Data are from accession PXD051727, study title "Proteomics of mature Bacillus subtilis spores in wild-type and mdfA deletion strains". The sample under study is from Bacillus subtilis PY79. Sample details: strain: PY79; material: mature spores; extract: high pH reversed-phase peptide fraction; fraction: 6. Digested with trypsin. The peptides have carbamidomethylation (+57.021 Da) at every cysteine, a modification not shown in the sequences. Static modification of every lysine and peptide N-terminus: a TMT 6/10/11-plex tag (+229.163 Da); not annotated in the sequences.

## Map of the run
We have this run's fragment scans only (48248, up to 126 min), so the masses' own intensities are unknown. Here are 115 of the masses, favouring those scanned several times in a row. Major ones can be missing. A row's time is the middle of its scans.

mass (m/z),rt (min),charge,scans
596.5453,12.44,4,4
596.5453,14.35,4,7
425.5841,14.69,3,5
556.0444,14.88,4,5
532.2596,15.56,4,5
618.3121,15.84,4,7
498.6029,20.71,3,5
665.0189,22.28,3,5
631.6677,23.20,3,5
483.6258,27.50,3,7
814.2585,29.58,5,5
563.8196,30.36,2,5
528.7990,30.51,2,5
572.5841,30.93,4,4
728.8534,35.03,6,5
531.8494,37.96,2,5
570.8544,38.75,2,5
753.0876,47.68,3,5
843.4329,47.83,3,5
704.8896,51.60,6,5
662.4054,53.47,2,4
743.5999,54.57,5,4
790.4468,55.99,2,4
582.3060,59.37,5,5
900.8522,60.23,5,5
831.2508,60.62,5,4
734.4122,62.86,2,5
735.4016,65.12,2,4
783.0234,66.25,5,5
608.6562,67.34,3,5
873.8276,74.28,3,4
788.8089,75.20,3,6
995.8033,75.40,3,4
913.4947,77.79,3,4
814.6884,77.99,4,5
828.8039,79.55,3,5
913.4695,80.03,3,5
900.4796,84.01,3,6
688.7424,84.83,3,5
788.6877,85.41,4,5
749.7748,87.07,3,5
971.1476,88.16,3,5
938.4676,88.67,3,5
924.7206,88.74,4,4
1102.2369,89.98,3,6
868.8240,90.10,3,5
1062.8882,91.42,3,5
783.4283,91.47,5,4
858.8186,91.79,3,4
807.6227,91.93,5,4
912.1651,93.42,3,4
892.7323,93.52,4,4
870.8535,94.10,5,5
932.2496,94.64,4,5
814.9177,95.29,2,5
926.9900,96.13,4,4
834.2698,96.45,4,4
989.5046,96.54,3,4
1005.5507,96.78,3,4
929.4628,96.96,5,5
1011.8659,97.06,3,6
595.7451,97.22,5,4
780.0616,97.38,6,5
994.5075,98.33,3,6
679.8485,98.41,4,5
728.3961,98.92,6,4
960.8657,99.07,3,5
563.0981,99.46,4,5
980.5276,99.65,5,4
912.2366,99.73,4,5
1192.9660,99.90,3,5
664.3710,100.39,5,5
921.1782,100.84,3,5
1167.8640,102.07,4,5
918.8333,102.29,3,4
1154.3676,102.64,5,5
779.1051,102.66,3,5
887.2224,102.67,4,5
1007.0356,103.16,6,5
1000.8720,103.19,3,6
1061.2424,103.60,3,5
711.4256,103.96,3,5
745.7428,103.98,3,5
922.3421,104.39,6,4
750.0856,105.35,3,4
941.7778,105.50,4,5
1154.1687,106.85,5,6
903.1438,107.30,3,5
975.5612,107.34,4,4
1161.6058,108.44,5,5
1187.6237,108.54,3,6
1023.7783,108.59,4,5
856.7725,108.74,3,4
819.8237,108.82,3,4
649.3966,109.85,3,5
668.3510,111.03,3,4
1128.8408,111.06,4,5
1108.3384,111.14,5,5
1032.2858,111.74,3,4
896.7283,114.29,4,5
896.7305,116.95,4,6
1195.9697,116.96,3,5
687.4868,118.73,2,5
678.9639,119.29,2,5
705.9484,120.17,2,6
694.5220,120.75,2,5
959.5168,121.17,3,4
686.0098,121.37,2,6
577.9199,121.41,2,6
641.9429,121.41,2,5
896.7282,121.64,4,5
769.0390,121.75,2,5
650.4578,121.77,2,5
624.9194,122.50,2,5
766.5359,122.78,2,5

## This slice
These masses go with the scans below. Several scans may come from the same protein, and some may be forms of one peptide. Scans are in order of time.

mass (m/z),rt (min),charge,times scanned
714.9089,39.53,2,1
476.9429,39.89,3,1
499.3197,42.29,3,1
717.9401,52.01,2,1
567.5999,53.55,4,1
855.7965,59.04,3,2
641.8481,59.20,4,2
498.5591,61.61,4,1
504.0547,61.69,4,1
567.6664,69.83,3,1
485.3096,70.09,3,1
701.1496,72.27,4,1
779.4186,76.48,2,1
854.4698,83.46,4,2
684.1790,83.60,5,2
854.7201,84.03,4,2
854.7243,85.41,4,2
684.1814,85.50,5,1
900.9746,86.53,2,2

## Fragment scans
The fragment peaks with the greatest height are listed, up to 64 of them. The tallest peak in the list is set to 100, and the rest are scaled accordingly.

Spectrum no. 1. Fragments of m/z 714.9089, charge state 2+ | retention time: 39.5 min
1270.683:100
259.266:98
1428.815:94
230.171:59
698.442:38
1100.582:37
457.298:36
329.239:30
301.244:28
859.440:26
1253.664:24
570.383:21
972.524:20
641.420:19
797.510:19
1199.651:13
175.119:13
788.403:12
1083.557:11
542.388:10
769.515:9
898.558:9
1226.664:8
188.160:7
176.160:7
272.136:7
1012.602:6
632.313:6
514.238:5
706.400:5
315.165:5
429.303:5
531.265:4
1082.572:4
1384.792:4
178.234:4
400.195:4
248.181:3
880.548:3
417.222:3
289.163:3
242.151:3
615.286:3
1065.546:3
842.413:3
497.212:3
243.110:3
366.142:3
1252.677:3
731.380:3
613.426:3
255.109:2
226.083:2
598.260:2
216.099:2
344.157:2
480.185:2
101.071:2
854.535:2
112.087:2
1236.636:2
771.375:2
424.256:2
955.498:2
Fragment ions: 175.119 y1 +R, 289.163 y2 +N, 417.222 y3 +Q, 531.265 y4 +N, 632.313 y5 +T, 731.380 y6 +V, 788.403 y7 +G, 859.440 y8 +A, 972.524 y9 +L, 1100.582 y10 +Q, 329.239 b1 +V, 457.298 b2 +Q, 570.383 b3 +L, 641.420 b4 +A, 698.442 b5 +G, 797.510 b6 +V, 898.558 b7 +T, 1012.602 b8 +N, 272.136 y2-NH3, 400.195 y3-NH3, 514.238 y4-NH3, 615.286 y5-NH3, 771.375 y7-NH3, 842.413 y8-NH3, 955.498 y9-NH3, 1082.572 y10-H2O, 1083.557 y10-NH3, 880.548 b7-H2O, 301.244 a1, 429.303 a2, 542.388 a3, 613.426 a4, 769.515 a6, 706.400 precursor-NH3^2, 1428.815 precursor, 216.099 internal-TN, 242.151 internal-QL, 243.110 internal-NQ, 315.165 internal-VTN, 344.157 internal-TNQ, 101.071 Q immonium, 112.087 R-NH3 immonium, 230.171 tag ion
Proposed peptide: VQLAGVTNQNR [99%]

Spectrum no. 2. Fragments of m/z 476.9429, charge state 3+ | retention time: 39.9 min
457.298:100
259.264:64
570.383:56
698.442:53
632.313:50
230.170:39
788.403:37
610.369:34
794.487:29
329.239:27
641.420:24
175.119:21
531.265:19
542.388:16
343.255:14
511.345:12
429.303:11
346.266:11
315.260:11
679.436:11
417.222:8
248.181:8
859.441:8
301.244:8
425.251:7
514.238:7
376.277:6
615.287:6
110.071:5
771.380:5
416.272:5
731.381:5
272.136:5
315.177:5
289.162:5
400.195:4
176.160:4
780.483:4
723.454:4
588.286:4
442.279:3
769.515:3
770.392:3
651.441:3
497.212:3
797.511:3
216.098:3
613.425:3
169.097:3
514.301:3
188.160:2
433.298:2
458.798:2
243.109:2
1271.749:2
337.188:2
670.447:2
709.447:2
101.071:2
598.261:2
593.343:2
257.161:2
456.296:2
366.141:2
Same neutral mass as scan 1, in a different charge state and at about the same time. Shared peaks include that scan's y1, y2, y3, y4, y5, y6, y7 and y8.
Fragment ions: 175.119 y1 +R, 289.162 y2 +N, 417.222 y3 +Q, 531.265 y4 +N, 632.313 y5 +T, 731.381 y6 +V, 788.403 y7 +G, 859.441 y8 +A, 329.239 b1 +V, 457.298 b2 +Q, 570.383 b3 +L, 641.420 b4 +A, 698.442 b5 +G, 797.511 b6 +V, 272.136 y2-NH3, 400.195 y3-NH3, 514.238 y4-NH3, 615.287 y5-NH3, 770.392 y7-H2O, 771.380 y7-NH3, 780.483 b6-NH3, 301.244 a1, 429.303 a2, 542.388 a3, 613.425 a4, 670.447 a5, 769.515 a6, 216.098 internal-TN, 243.109 internal-NQ, 101.071 Q immonium, 230.170 tag ion
Proposed peptide: VQLAGVTNQNR [99%]
Looks chimeric with: LPAPAVR (2+, m/z 476.81): 442.279 y4, 511.345 b3, 610.369 y6, 679.436 b5

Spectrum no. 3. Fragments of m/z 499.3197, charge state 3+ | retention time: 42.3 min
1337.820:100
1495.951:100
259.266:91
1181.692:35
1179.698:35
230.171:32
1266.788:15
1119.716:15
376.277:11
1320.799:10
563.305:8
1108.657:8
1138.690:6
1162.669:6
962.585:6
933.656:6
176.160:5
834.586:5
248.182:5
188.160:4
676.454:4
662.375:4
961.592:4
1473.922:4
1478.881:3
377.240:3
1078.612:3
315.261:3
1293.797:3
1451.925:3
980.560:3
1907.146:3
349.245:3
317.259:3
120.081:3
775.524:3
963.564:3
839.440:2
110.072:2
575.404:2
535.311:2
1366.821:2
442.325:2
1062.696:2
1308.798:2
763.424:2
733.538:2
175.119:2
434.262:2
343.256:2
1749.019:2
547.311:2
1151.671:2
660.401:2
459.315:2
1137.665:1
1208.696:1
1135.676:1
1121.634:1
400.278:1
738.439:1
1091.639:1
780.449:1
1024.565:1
Fragment ions: 376.277 y1 +K, 733.538 y2 +K, 834.586 y3 +T, 933.656 y4 +V, 1062.696 y5 +E, 1119.716 y6 +G, 377.240 b1 +F, 434.262 b2 +G, 563.305 b3 +E, 662.375 b4 +V, 763.424 b5 +T, 349.245 a1, 535.311 a3, 1495.951 precursor, 120.081 F immonium, 230.171 tag ion
Proposed peptide: FGEVTKK [90%]

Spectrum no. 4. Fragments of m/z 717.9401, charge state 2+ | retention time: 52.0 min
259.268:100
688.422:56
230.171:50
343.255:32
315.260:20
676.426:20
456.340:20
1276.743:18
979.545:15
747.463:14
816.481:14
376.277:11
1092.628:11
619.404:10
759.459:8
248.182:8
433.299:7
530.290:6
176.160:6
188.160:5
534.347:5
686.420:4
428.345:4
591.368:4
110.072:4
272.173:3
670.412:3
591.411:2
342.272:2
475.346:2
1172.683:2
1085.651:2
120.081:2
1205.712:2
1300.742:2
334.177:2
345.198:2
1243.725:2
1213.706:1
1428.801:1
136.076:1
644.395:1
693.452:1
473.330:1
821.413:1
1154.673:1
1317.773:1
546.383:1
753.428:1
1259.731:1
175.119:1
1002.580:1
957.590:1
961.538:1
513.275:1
Fragment ions: 376.277 y1 +K, 433.299 y2 +G, 534.347 y3 +T, 591.368 y4 +G, 688.422 y5 +P, 759.459 y6 +A, 816.481 y7 +G, 979.545 y8 +Y, 1092.628 y9 +I, 343.255 b1 +I, 456.340 b2 +I, 619.404 b3 +Y, 676.426 b4 +G, 747.463 b5 +A, 1002.580 b8 +PGT, 670.412 y5-H2O, 961.538 y8-H2O, 315.260 a1, 428.345 a2, 591.411 a3, 334.177 internal-IYG, 136.076 Y immonium, 230.171 tag ion
Proposed peptide: IIYGAPGTGK [99%]

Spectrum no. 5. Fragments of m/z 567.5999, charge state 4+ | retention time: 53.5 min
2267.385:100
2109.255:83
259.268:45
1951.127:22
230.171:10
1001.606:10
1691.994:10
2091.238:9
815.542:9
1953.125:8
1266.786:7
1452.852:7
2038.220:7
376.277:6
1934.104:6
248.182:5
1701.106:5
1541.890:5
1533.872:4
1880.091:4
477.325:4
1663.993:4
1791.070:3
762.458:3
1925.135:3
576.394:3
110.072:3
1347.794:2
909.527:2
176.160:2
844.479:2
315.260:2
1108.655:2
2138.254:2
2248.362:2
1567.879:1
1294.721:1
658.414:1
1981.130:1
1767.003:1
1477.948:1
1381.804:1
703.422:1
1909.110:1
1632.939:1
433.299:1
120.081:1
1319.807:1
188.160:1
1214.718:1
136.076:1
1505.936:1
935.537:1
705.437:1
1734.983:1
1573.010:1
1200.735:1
Fragment ions: 376.277 y1 +K, 477.325 y2 +T, 576.394 y3 +V, 705.437 y4 +E, 762.458 y5 +G, 909.527 y6 +F, 1266.786 y7 +K, 1381.804 y8 +D, 1452.852 y9 +A, 1567.879 y10 +D, 1925.135 y11 +K, 815.542 b3 +LKD, 1001.606 b5 +AD, 1505.936 b7 +KF, 1691.994 b9 +GE, 1791.070 b10 +V, 315.260 a1, 1477.948 a7, 1663.993 a9, 2267.385 precursor, 120.081 F immonium, 230.171 tag ion
Proposed peptide: LKDADKFGEVTK [99%]

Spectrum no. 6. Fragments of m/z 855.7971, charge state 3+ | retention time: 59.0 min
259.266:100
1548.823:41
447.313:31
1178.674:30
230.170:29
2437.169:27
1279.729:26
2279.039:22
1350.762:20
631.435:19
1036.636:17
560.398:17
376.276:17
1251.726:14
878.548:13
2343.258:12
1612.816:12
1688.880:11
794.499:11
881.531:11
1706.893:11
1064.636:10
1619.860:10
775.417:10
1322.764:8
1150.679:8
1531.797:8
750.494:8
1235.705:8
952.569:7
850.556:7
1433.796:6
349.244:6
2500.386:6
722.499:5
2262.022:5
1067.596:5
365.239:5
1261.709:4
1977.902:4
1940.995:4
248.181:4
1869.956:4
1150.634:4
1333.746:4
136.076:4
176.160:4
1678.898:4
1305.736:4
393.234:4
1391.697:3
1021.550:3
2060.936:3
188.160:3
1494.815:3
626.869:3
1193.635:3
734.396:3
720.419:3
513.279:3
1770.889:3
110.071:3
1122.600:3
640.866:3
Fragment ions: 376.276 y1 +K, 447.313 y2 +A, 560.398 y3 +I, 631.435 y4 +A, 794.499 y5 +Y, 881.531 y6 +S, 952.569 y7 +A, 1067.596 y8 +D, 393.234 b1 +Y, 750.494 b2 +K, 878.548 b3 +Q, 1064.636 b4 +W, 1178.674 b5 +N, 1279.729 b6 +T, 1350.762 b7 +A, 1612.816 b9 +M[+15.9949]D, 1770.889 b11 +AS, 1150.634 y9-CH4SO, 1261.709 b6-H2O, 1433.796 b8-CH4SO, 1548.823 b9-CH4SO, 1619.860 b10-CH4SO, 1706.893 b11-CH4SO, 1869.956 b12-CH4SO, 1940.995 b13-CH4SO, 365.239 a1, 722.499 a2, 850.556 a3, 1036.636 a4, 1150.679 a5, 1251.726 a6, 1322.764 a7, 136.076 Y immonium, 230.170 tag ion
Proposed peptide: YKQWNTAM[+15.9949]DASYAIAK with an M+1 precursor [99%]

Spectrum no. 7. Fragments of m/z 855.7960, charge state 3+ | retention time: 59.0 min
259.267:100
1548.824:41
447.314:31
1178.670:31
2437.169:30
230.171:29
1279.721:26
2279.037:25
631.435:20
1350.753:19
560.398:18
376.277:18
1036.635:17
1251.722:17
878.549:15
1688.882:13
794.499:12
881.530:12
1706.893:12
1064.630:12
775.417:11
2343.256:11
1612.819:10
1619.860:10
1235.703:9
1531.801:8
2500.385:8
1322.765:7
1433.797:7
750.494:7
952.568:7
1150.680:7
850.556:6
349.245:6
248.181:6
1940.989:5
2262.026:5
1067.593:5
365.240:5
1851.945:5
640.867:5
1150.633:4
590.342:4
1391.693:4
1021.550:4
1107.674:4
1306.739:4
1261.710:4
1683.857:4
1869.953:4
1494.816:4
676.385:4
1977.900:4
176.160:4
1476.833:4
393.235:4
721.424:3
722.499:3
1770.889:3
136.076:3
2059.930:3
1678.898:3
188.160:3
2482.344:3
Fragment ions: 376.277 y1 +K, 447.314 y2 +A, 560.398 y3 +I, 631.435 y4 +A, 794.499 y5 +Y, 881.530 y6 +S, 952.568 y7 +A, 1067.593 y8 +D, 393.235 b1 +Y, 750.494 b2 +K, 878.549 b3 +Q, 1064.630 b4 +W, 1178.670 b5 +N, 1279.721 b6 +T, 1350.753 b7 +A, 1612.819 b9 +M[+15.9949]D, 1683.857 b10 +A, 1770.889 b11 +S, 1150.633 y9-CH4SO, 1261.710 b6-H2O, 1433.797 b8-CH4SO, 1548.824 b9-CH4SO, 1619.860 b10-CH4SO, 1706.893 b11-CH4SO, 1869.953 b12-CH4SO, 1940.989 b13-CH4SO, 365.240 a1, 722.499 a2, 850.556 a3, 1036.635 a4, 1150.680 a5, 1251.722 a6, 1322.765 a7, 136.076 Y immonium, 230.171 tag ion
Proposed peptide: YKQWNTAM[+15.9949]DASYAIAK with an M+1 precursor [99%]

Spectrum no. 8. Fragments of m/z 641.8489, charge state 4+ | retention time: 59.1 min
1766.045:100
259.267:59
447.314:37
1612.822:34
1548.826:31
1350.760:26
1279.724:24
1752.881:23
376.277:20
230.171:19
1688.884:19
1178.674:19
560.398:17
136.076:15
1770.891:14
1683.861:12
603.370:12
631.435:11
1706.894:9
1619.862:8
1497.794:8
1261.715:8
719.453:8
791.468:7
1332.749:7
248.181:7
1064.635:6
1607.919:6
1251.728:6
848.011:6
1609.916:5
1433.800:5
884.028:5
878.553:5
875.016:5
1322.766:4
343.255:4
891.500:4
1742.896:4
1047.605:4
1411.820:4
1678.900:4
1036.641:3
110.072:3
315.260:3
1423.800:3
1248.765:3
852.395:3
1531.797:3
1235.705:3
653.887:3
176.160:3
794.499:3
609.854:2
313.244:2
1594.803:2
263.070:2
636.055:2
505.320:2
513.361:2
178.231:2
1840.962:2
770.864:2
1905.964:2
Fragment ions: 376.277 y1 +K, 447.314 y2 +A, 560.398 y3 +I, 631.435 y4 +A, 794.499 y5 +Y, 878.553 b3 +YKQ, 1064.635 b4 +W, 1178.674 b5 +N, 1279.724 b6 +T, 1350.760 b7 +A, 1497.794 b8 +M[+15.9949], 1612.822 b9 +D, 1683.861 b10 +A, 1770.891 b11 +S, 1047.605 b4-NH3, 1261.715 b6-H2O, 1332.749 b7-H2O, 1433.800 b8-CH4SO, 1548.826 b9-CH4SO, 1594.803 b9-H2O, 1619.862 b10-CH4SO, 1706.894 b11-CH4SO, 1752.881 b11-H2O, 1036.641 a4, 1251.728 a6, 1322.766 a7, 1742.896 a11, 263.070 internal-M[+15.9949]D, 136.076 Y immonium, 230.171 tag ion
Proposed peptide: YKQWNTAM[+15.9949]DASYAIAK [99%]
Looks chimeric with: LGLYKGDTIEK (3+, m/z 642.06): 505.320 y2, 513.361 b3, 719.453 y4, 891.500 y6, 1248.765 y7, 1411.820 y8

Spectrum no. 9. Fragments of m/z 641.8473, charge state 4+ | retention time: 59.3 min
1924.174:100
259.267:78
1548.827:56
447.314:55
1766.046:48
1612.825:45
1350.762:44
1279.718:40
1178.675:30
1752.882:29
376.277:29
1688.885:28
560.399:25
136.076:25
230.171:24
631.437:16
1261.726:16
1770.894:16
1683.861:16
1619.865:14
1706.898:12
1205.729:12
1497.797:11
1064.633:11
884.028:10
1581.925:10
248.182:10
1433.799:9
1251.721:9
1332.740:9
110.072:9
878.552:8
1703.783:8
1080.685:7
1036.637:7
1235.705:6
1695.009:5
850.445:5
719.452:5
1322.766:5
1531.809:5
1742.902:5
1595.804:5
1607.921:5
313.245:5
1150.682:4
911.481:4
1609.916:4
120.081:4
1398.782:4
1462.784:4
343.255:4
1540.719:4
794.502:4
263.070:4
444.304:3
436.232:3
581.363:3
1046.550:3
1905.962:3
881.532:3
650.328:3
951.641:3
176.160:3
The same precursor as scan 8 and at about the same time. Shared peaks include that scan's b9, b10, b11, y1, y2, y3, y4 and y5.
Fragment ions: 376.277 y1 +K, 447.314 y2 +A, 560.399 y3 +I, 631.437 y4 +A, 794.502 y5 +Y, 881.532 y6 +S, 878.552 b3 +YKQ, 1064.633 b4 +W, 1178.675 b5 +N, 1279.718 b6 +T, 1350.762 b7 +A, 1497.797 b8 +M[+15.9949], 1612.825 b9 +D, 1683.861 b10 +A, 1770.894 b11 +S, 1332.740 b7-H2O, 1433.799 b8-CH4SO, 1548.827 b9-CH4SO, 1595.804 b9-NH3, 1619.865 b10-CH4SO, 1706.898 b11-CH4SO, 1752.882 b11-H2O, 1036.637 a4, 1150.682 a5, 1251.721 a6, 1322.766 a7, 1742.902 a11, 263.070 internal-M[+15.9949]D, 136.076 Y immonium, 230.171 tag ion
Proposed peptide: YKQWNTAM[+15.9949]DASYAIAK [99%]
Looks chimeric with: LTHTGDGYSLVDFNR (3+, m/z 642.00): 436.232 y3, 444.304 b2, 581.363 b3, 650.328 y5, 850.445 y7, 911.481 b7

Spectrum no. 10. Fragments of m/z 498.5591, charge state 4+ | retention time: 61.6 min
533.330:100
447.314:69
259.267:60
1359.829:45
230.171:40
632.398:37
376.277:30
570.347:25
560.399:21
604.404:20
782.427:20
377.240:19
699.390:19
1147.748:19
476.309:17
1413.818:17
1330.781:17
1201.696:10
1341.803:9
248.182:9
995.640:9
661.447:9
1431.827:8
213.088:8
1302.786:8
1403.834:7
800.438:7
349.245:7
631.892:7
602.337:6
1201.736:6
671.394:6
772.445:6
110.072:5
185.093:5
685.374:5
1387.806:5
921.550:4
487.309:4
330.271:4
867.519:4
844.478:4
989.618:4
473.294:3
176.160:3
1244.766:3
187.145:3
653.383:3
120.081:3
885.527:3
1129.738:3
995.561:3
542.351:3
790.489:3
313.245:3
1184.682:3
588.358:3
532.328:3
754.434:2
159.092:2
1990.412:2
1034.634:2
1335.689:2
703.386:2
Fragment ions: 376.277 y1 +K, 447.314 y2 +A, 560.399 y3 +I, 661.447 y4 +T, 790.489 y5 +E, 1147.748 y6 +K, 631.892 y7^2 +D, 1359.829 y8 +P, 377.240 b1 +F, 476.309 b2 +V, 533.330 b3 +G, 632.398 b4 +V, 844.478 b6 +PD, 1201.736 b7 +K, 1330.781 b8 +E, 1431.827 b9 +T, 1129.738 y6-H2O, 1244.766 y7-H2O, 1413.818 b9-H2O, 349.245 a1, 604.404 a4, 1302.786 a8, 1403.834 a9, 185.093 internal-PD-CO, 213.088 internal-PD, 473.294 internal-DK, 487.309 internal-KE, 570.347 internal-PDK, 588.358 internal-KET, 602.337 internal-DKE, 699.390 internal-PDKE, 703.386 internal-DKET, 800.438 internal-PDKET, 120.081 F immonium, 230.171 tag ion
Proposed peptide: FVGVPDKETIAK [99%]

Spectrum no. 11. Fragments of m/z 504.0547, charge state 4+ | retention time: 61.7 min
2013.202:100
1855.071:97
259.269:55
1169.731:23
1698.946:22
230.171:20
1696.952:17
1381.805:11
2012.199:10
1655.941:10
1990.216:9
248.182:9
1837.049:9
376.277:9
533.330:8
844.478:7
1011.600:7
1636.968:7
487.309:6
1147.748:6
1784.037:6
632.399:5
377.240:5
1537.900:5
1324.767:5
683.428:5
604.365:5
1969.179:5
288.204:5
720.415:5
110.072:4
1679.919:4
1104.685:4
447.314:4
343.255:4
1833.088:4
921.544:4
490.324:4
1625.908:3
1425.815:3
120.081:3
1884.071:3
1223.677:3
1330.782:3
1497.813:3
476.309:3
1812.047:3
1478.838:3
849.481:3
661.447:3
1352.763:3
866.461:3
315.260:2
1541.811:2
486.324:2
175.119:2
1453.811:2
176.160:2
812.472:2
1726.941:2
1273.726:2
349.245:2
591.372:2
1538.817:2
Against scan 10, this peptide measures about 21.98 Da heavier. Recurring here: that scan's b1, b2, b3, b4, b6, y1, y2 and y4. Shifted by that mass: that scan's b8 to 1352.763, b9 to 1453.811, y5 to 812.472, y6 to 1169.731, y8 to 1381.805.
Fragment ions: 376.277 y1 +K, 447.314 y2 +A, 661.447 y4 +TI, 812.472 y5 +E[+21.9819], 1169.731 y6 +K, 1381.805 y8 +PD, 1537.900 y10 +GV, 1636.968 y11 +V, 377.240 b1 +F, 476.309 b2 +V, 533.330 b3 +G, 632.399 b4 +V, 844.478 b6 +PD, 1352.763 b8 +KE[+21.9819], 1453.811 b9 +T, 349.245 a1, 1324.767 a8, 1425.815 a9, 2013.202 precursor, 120.081 F immonium, 230.171 tag ion
Proposed peptide: FVGVPDKETIAK, carrying a sodium ion in place of a proton (+21.982 Da) at an undetermined site [90%]

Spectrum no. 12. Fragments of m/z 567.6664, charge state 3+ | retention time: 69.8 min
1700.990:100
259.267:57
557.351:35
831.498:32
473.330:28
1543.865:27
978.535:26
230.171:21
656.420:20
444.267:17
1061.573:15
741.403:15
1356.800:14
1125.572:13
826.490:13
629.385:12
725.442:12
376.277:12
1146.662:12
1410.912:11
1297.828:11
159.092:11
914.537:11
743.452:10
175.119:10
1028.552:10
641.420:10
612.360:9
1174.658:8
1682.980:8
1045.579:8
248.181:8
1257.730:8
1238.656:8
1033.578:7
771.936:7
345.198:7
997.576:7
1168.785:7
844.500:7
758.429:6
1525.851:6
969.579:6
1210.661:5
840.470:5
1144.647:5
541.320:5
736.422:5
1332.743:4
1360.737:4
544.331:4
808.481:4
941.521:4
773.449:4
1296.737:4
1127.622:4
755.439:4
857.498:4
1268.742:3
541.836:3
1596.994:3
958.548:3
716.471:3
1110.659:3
Fragment ions: 175.119 y1 +R, 629.385 y5, 758.429 y6 +E, 857.498 y7 +V, 958.548 y8 +T, 1045.579 y9 +S, 1144.647 y10 +V, 1257.730 y11 +L, 1356.800 y12 +V, 345.198 b1 +D, 444.267 b2 +V, 557.351 b3 +L, 656.420 b4 +V, 743.452 b5 +S, 844.500 b6 +T, 541.320 y4-NH3, 612.360 y5-NH3, 741.403 y6-NH3, 840.470 y7-NH3, 941.521 y8-NH3, 1028.552 y9-NH3, 1127.622 y10-NH3, 725.442 b5-H2O, 826.490 b6-H2O, 1700.990 precursor, 230.171 tag ion
Proposed peptide: DVLVSTVEALNRR [99%]

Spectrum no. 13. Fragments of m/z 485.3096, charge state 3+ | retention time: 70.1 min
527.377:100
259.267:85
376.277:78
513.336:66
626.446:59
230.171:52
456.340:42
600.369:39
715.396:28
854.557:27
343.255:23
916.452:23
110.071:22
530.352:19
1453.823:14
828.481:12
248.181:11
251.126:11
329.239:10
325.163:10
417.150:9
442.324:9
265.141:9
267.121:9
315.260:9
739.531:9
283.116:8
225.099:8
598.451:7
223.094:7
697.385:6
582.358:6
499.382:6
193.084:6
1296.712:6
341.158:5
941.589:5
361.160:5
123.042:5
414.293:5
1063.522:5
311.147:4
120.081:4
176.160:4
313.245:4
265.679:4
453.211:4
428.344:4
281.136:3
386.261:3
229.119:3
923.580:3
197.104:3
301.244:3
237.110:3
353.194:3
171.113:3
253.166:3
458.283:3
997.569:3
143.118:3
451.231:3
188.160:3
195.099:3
Fragment ions: 376.277 y1 +K, 513.336 y2 +H, 600.369 y3 +S, 715.396 y4 +D, 828.481 y5 +L, 343.255 b1 +L, 456.340 b2 +L, 527.377 b3 +A, 626.446 b4 +V, 739.531 b5 +L, 854.557 b6 +D, 941.589 b7 +S, 582.358 y3-H2O, 697.385 y4-H2O, 923.580 b7-H2O, 315.260 a1, 428.344 a2, 499.382 a3, 598.451 a4, 143.118 internal-AV-CO, 171.113 internal-AV, 197.104 internal-SH-CO, 225.099 internal-SH, 229.119 internal-LD, 453.211 internal-LDSH, 110.071 H immonium, 230.171 tag ion
Proposed peptide: LLAVLDSHK [99%]

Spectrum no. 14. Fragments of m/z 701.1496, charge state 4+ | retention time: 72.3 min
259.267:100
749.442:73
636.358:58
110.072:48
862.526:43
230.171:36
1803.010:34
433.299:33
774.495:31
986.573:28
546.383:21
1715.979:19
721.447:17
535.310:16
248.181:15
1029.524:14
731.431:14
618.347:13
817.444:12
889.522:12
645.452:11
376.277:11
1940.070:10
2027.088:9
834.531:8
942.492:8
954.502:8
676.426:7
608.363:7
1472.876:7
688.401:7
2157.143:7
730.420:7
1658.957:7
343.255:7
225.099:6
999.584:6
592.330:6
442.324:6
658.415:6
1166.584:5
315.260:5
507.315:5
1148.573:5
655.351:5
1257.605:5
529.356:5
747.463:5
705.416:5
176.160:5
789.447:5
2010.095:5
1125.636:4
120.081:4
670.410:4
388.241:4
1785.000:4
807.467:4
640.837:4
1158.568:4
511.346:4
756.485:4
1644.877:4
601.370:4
Fragment ions: 376.277 y1 +K, 433.299 y2 +G, 546.383 y3 +I, 645.452 y4 +V, 774.495 y5 +E, 889.522 y6 +N[+0.9840], 986.573 y7 +P, 1472.876 y9 +KE, 1658.957 y10 +W, 1715.979 y11 +G, 1803.010 y12 +S, 1940.070 y13 +H, 388.241 b2 +TG, 535.310 b3 +F, 636.358 b4 +T, 749.442 b5 +L, 862.526 b6 +I, 999.584 b7 +H, 2157.143 b15, 529.356 y3-NH3, 756.485 y5-H2O, 1785.000 y12-H2O, 618.347 b4-H2O, 731.431 b5-H2O, 1125.636 b9-H2O, 2010.095 b14-H2O, 507.315 a3, 608.363 a4, 721.447 a5, 834.531 a6, 225.099 internal-HS, 601.370 internal-GWK, 688.401 internal-SGWK, 110.072 H immonium, 120.081 F immonium, 230.171 tag ion
Proposed peptide: TGFTLIHSGWKEPN[+0.9840]EVIGK [99%]

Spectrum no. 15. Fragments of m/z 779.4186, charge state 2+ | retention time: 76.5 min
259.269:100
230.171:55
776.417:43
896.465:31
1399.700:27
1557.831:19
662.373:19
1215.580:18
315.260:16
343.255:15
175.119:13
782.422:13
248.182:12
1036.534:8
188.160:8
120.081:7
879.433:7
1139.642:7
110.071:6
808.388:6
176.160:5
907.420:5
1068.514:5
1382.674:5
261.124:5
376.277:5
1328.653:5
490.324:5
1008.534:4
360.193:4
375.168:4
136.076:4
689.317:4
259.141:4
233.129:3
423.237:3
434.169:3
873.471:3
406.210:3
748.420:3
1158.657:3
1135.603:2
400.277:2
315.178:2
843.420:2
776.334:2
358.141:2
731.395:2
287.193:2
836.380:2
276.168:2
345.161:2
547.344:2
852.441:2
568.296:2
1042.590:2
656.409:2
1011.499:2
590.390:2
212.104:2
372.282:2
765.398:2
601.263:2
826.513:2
Fragment ions: 175.119 y1 +R, 276.168 y2 +T, 423.237 y3 +F, 782.422 y6 +PYV, 896.465 y7 +N, 1011.499 y8 +D, 1068.514 y9 +G, 1215.580 y10 +F, 343.255 b1 +I, 490.324 b2 +F, 547.344 b3 +G, 662.373 b4 +D, 776.417 b5 +N, 873.471 b6 +P, 1036.534 b7 +Y, 1135.603 b8 +V, 259.141 y2-NH3, 406.210 y3-NH3, 765.398 y6-NH3, 879.433 y7-NH3, 315.260 a1, 748.420 a5, 1008.534 a7, 1557.831 precursor, 212.104 internal-NP, 233.129 internal-PY-CO, 261.124 internal-PY, 360.193 internal-PYV, 375.168 internal-NPY, 434.169 internal-FGDN, 120.081 F immonium, 136.076 Y immonium, 230.171 tag ion
Proposed peptide: IFGDNPYVFTR [99%]

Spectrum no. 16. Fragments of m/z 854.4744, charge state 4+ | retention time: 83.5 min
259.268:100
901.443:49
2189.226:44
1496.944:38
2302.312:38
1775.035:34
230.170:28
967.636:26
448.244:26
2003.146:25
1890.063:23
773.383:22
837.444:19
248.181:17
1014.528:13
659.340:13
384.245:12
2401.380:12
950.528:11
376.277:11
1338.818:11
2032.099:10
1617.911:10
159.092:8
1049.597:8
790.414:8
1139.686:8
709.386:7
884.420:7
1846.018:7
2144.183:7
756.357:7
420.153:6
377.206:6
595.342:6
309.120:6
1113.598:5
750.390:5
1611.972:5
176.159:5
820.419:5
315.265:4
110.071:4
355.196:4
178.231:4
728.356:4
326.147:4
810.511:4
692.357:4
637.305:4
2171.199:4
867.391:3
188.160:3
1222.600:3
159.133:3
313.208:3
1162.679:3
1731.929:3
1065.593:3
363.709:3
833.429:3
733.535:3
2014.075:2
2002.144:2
Fragment ions: 376.277 y1 +K, 733.535 y2 +K, 967.636 y4 +SF, 1139.686 y6 +GD, 1496.944 y7 +K, 1611.972 y8 +D, 1775.035 y9 +Y, 1890.063 y10 +D, 2003.146 y11 +L, 2189.226 y12 +W, 2302.312 y13 +I, 2401.380 y14 +V, 377.206 b1 +M[+15.9949], 448.244 b2 +A, 659.340 b4 +PN, 773.383 b5 +N, 901.443 b6 +Q, 1014.528 b7 +L, 1113.598 b8 +V, 2171.199 y12-H2O, 384.245 b2-CH4SO, 595.342 b4-CH4SO, 709.386 b5-CH4SO, 756.357 b5-NH3, 837.444 b6-CH4SO, 884.420 b6-NH3, 950.528 b7-CH4SO, 1049.597 b8-CH4SO, 1162.679 b9-CH4SO, 326.147 internal-PNN, 159.092 W immonium, 230.170 tag ion
Proposed peptide: M[+15.9949]APNNQLVIWLDYDKGDSFKK [99%]

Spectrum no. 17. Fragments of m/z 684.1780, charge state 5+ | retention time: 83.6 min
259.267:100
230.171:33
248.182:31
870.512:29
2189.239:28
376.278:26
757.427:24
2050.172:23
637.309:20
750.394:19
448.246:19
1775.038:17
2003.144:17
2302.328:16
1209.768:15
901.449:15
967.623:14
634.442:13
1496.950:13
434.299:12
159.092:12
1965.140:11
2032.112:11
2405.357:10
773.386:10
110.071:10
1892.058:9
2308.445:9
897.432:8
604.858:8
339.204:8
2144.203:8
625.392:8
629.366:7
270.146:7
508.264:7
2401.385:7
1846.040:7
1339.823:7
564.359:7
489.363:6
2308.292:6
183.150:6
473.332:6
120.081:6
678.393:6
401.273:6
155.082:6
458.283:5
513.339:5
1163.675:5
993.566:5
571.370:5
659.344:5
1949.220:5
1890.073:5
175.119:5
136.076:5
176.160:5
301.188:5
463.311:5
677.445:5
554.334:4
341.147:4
Fragment ions: 376.278 y1 +K, 1496.950 y7, 1775.038 y9 +YD, 1890.073 y10 +D, 2003.144 y11 +L, 2189.239 y12 +W, 2302.328 y13 +I, 2401.385 y14 +V, 448.246 b2 +M[+15.9949]A, 659.344 b4 +PN, 773.386 b5 +N, 993.566 y11-NH3^2, 1163.675 b9-CH4SO, 120.081 F immonium, 136.076 Y immonium, 159.092 W immonium, 230.171 tag ion
Proposed peptide: M[+15.9949]APNNQ[+0.9840]LVIWLDYDKGDSFKK with an M+1 precursor [70%] or M[+15.9949]APNN[+0.9840]QLVIWLDYDKGDSFKK with an M+1 precursor [10%]

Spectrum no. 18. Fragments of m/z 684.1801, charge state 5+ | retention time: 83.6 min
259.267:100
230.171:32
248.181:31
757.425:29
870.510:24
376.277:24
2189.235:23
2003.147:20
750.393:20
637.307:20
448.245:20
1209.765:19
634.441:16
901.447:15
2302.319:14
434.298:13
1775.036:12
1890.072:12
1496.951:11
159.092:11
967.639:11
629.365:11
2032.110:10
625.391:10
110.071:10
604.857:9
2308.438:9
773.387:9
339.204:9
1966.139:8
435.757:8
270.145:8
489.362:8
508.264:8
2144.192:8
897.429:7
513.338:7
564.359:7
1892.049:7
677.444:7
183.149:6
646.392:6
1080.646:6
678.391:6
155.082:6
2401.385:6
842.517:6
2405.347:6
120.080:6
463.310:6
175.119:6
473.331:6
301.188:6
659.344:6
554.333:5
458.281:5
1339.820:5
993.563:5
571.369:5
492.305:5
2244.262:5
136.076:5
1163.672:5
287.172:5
Fragment ions: 376.277 y1 +K, 967.639 y4 +SFK, 1496.951 y7 +KGD, 1775.036 y9 +YD, 1890.072 y10 +D, 2003.147 y11 +L, 2189.235 y12 +W, 2302.319 y13 +I, 2401.385 y14 +V, 448.245 b2 +M[+15.9949]A, 659.344 b4 +PN, 773.387 b5 +N, 901.447 b6 +Q, 993.563 y11-NH3^2, 120.080 F immonium, 136.076 Y immonium, 159.092 W immonium, 230.171 tag ion
Proposed peptide: M[+15.9949]APNNQLVIWLDYDKGDSFKK with an M+2 precursor [80%] or M[+15.9949]APNNQ[+0.9840]LVIWLDYDKGDSFKK with an M+1 precursor [10%]
The 1 Da shift has two readings: isotope or deamidation.

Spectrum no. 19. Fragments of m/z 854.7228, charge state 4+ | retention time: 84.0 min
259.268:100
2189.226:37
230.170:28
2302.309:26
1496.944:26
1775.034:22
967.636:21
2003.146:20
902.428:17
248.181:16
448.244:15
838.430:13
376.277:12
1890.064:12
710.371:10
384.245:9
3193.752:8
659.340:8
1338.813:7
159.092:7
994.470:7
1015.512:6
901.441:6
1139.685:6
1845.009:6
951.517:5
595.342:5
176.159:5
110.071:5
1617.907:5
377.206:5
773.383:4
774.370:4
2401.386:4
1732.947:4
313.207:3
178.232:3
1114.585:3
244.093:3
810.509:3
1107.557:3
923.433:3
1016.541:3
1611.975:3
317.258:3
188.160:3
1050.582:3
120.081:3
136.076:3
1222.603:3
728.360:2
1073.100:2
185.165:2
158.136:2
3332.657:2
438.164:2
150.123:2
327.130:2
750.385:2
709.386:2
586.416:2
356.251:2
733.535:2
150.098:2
Fragment ions: 376.277 y1 +K, 733.535 y2 +K, 967.636 y4 +SF, 1139.685 y6 +GD, 1496.944 y7 +K, 1611.975 y8 +D, 1775.034 y9 +Y, 1890.064 y10 +D, 2003.146 y11 +L, 2189.226 y12 +W, 2302.309 y13 +I, 2401.386 y14 +V, 377.206 b1 +M[+15.9949], 448.244 b2 +A, 659.340 b4 +PN, 774.370 b5 +N[+0.9840], 902.428 b6 +Q, 1015.512 b7 +L, 1114.585 b8 +V, 384.245 b2-CH4SO, 595.342 b4-CH4SO, 710.371 b5-CH4SO, 838.430 b6-CH4SO, 951.517 b7-CH4SO, 1050.582 b8-CH4SO, 244.093 internal-N[+0.9840]Q, 327.130 internal-PNN[+0.9840], 120.081 F immonium, 136.076 Y immonium, 159.092 W immonium, 230.170 tag ion
Proposed peptide: M[+15.9949]APNN[+0.9840]QLVIWLDYDKGDSFKK [50%] or M[+15.9949]APNNQ[+0.9840]LVIWLDYDKGDSFKK [45%]
Localization is not certain.

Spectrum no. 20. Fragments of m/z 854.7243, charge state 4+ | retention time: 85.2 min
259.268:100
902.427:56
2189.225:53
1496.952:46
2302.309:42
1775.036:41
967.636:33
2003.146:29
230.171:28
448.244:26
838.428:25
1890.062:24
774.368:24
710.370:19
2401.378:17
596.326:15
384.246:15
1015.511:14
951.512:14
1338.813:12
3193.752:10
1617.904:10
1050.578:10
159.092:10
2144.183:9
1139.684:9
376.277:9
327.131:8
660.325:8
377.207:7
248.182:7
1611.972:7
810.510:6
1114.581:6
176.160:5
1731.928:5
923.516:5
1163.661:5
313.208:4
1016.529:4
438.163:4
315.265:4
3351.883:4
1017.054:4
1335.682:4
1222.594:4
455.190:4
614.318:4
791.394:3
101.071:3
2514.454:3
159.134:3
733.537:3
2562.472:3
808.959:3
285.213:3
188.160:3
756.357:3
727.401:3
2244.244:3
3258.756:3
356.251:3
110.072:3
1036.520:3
Compared with scan 16, the neutral mass is about 1.00 Da heavier. Recurring here: that scan's y7, y8, y9, y10, y11, y12, y13 and y14. Moved by the same mass: that scan's b4 to 660.325, b5 to 774.368, b6 to 902.427, b7 to 1015.511, b8 to 1114.581.
Fragment ions: 376.277 y1 +K, 733.537 y2 +K, 967.636 y4 +SF, 1139.684 y6 +GD, 1496.952 y7 +K, 1611.972 y8 +D, 1775.036 y9 +Y, 1890.062 y10 +D, 2003.146 y11 +L, 2189.225 y12 +W, 2302.309 y13 +I, 2401.378 y14 +V, 2514.454 y15 +L, 377.207 b1 +M[+15.9949], 448.244 b2 +A, 660.325 b4 +PN[+0.9840], 774.368 b5 +N, 902.427 b6 +Q, 1015.511 b7 +L, 1114.581 b8 +V, 384.246 b2-CH4SO, 596.326 b4-CH4SO, 710.370 b5-CH4SO, 756.357 b5-H2O, 838.428 b6-CH4SO, 951.512 b7-CH4SO, 1050.578 b8-CH4SO, 1163.661 b9-CH4SO, 327.131 internal-PN[+0.9840]N, 455.190 internal-PN[+0.9840]NQ, 101.071 Q immonium, 159.092 W immonium, 230.171 tag ion
Proposed peptide: M[+15.9949]APN[+0.9840]NQLVIWLDYDKGDSFKK [95%]

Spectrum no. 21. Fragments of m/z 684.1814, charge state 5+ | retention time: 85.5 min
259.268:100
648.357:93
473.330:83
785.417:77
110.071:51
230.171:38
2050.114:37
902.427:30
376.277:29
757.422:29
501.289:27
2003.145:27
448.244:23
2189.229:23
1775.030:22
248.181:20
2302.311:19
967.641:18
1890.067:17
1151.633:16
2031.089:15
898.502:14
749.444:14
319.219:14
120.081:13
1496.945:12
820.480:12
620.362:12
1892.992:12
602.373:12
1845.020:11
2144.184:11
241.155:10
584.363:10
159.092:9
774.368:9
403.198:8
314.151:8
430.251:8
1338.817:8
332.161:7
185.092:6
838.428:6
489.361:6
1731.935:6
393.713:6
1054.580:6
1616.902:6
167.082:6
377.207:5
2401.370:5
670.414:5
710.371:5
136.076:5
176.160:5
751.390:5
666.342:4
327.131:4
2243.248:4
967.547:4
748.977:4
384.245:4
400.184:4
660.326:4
Fragment ions: 376.277 y1 +K, 967.641 y4 +SFK, 1496.945 y7 +KGD, 748.977 y7^2, 1775.030 y9 +YD, 1890.067 y10 +D, 2003.145 y11 +L, 2189.229 y12 +W, 2302.311 y13 +I, 2401.370 y14 +V, 377.207 b1 +M[+15.9949], 448.244 b2 +A, 660.326 b4 +PN[+0.9840], 774.368 b5 +N, 902.427 b6 +Q, 384.245 b2-CH4SO, 710.371 b5-CH4SO, 838.428 b6-CH4SO, 327.131 internal-PN[+0.9840]N, 751.390 internal-DYDK, 120.081 F immonium, 136.076 Y immonium, 159.092 W immonium, 230.171 tag ion
Proposed peptide: M[+15.9949]APN[+0.9840]NQLVIWLDYDKGDSFKK with an M+1 precursor [90%]

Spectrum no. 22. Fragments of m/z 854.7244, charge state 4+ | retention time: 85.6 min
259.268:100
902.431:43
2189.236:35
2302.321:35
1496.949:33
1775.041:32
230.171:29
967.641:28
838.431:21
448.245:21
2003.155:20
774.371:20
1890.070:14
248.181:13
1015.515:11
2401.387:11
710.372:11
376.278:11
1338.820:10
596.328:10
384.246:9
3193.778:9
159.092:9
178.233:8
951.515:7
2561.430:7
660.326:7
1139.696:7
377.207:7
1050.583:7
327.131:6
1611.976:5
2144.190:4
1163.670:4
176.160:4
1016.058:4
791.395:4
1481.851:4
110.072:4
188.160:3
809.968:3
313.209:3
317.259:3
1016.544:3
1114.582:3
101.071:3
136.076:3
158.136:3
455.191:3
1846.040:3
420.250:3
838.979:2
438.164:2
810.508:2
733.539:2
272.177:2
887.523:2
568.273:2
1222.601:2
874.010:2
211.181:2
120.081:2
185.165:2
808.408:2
The same precursor as scan 20 and at about the same time. The peaks in common include that scan's y7, y8, y9, y10, y11, y12, y13 and y14.
Fragment ions: 376.278 y1 +K, 733.539 y2 +K, 967.641 y4 +SF, 1139.696 y6 +GD, 1496.949 y7 +K, 1611.976 y8 +D, 1775.041 y9 +Y, 1890.070 y10 +D, 2003.155 y11 +L, 2189.236 y12 +W, 2302.321 y13 +I, 2401.387 y14 +V, 377.207 b1 +M[+15.9949], 448.245 b2 +A, 660.326 b4 +PN[+0.9840], 774.371 b5 +N, 902.431 b6 +Q, 1015.515 b7 +L, 1114.582 b8 +V, 384.246 b2-CH4SO, 596.328 b4-CH4SO, 710.372 b5-CH4SO, 838.431 b6-CH4SO, 951.515 b7-CH4SO, 1050.583 b8-CH4SO, 1163.670 b9-CH4SO, 420.250 a2, 327.131 internal-PN[+0.9840]N, 455.191 internal-PN[+0.9840]NQ, 568.273 internal-PN[+0.9840]NQL, 101.071 Q immonium, 120.081 F immonium, 136.076 Y immonium, 159.092 W immonium, 230.171 tag ion
Proposed peptide: M[+15.9949]APN[+0.9840]NQLVIWLDYDKGDSFKK [95%]

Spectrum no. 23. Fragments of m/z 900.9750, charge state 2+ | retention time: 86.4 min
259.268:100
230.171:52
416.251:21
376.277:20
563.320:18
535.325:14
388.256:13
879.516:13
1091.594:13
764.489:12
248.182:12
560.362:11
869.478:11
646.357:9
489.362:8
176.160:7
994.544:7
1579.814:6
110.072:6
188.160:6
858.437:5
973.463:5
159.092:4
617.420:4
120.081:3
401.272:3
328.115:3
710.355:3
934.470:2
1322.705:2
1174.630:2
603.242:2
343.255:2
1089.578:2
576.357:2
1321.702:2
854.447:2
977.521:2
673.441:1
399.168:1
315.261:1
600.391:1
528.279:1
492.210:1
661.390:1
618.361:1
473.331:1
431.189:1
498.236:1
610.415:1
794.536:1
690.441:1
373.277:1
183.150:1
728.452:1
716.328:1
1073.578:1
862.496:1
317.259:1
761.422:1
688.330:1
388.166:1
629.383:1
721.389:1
Fragment ions: 376.277 y1 +K, 489.362 y2 +L, 617.420 y3 +Q, 764.489 y4 +F, 879.516 y5 +D, 994.544 y6 +N[+0.9840], 1091.594 y7 +P, 416.251 b1 +W, 563.320 b2 +F, 710.355 b3 +M[+15.9949], 600.391 y3-NH3, 862.496 y5-NH3, 977.521 y6-NH3, 1073.578 y7-H2O, 1174.630 y8-CH4SO, 1321.702 y9-CH4SO, 646.357 b3-CH4SO, 858.437 b5-CH4SO, 973.463 b6-CH4SO, 388.256 a1, 535.325 a2, 328.115 internal-PN[+0.9840]D, 603.242 internal-PN[+0.9840]DFQ, 716.328 internal-PN[+0.9840]DFQL, 120.081 F immonium, 159.092 W immonium, 230.171 tag ion, 1322.705 y9-CH4SO M+1
Proposed peptide: WFM[+15.9949]PN[+0.9840]DFQLK [99%]

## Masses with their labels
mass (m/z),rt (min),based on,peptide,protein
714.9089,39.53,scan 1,VQLAGVTNQNR,secDF
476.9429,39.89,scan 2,VQLAGVTNQNR,secDF
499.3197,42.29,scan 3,FGEVTKK,secDF
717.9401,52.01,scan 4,IIYGAPGTGK,ydiS
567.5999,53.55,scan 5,LKDADKFGEVTK,secDF
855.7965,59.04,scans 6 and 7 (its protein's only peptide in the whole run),YKQWNTAM[+15.9949]DASYAIAK with an M+1 precursor,ytoQ (rests on one peptide)
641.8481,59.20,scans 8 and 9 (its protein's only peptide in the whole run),YKQWNTAM[+15.9949]DASYAIAK,ytoQ (rests on one peptide)
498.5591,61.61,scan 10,FVGVPDKETIAK,secDF
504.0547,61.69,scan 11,FVGVPDKETIAK with a sodium ion in place of a proton (+21.982 Da); the site is not settled,secDF
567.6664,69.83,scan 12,DVLVSTVEALNRR,secDF
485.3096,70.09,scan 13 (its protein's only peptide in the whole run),LLAVLDSHK,yjhB (rests on one peptide)
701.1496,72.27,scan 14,TGFTLIHSGWKEPN[+0.9840]EVIGK,yndB
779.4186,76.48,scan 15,IFGDNPYVFTR,ydiS
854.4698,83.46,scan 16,M[+15.9949]APNNQLVIWLDYDKGDSFKK,secDF
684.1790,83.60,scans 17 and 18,M[+15.9949]APNNQLVIWLDYDKGDSFKK with an M+2 precursor (uncertain),secDF
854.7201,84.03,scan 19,M[+15.9949]APNN[+0.9840]QLVIWLDYDKGDSFKK (site uncertain),secDF
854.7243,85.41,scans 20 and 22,M[+15.9949]APN[+0.9840]NQLVIWLDYDKGDSFKK,secDF
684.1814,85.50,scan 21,M[+15.9949]APN[+0.9840]NQLVIWLDYDKGDSFKK with an M+1 precursor,secDF
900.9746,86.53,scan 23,WFM[+15.9949]PN[+0.9840]DFQLK,yndB

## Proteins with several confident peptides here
- Scans 1, 2, 3, 5, 10, 11, 12, 16, 18, 19, 20, 21 and 22: 6 peptides of Protein translocase subunit SecDF (secDF, O32047). These scans cover residues 59-71, 92-102, 151-163, 167-187 and 529-540 of its 737 residues. Scan 17 may belong here too.
- Scans 4 and 15: 2 peptides of Type II restriction enzyme BsuMI component YdiS (ydiS, O34885). These scans cover residues 35-44 and 55-65 of its 343 residues.
- Scans 14 and 23: 2 peptides of Uncharacterized protein YndB (yndB, O31806). These scans cover residues 38-47 and 96-114 of its 144 residues.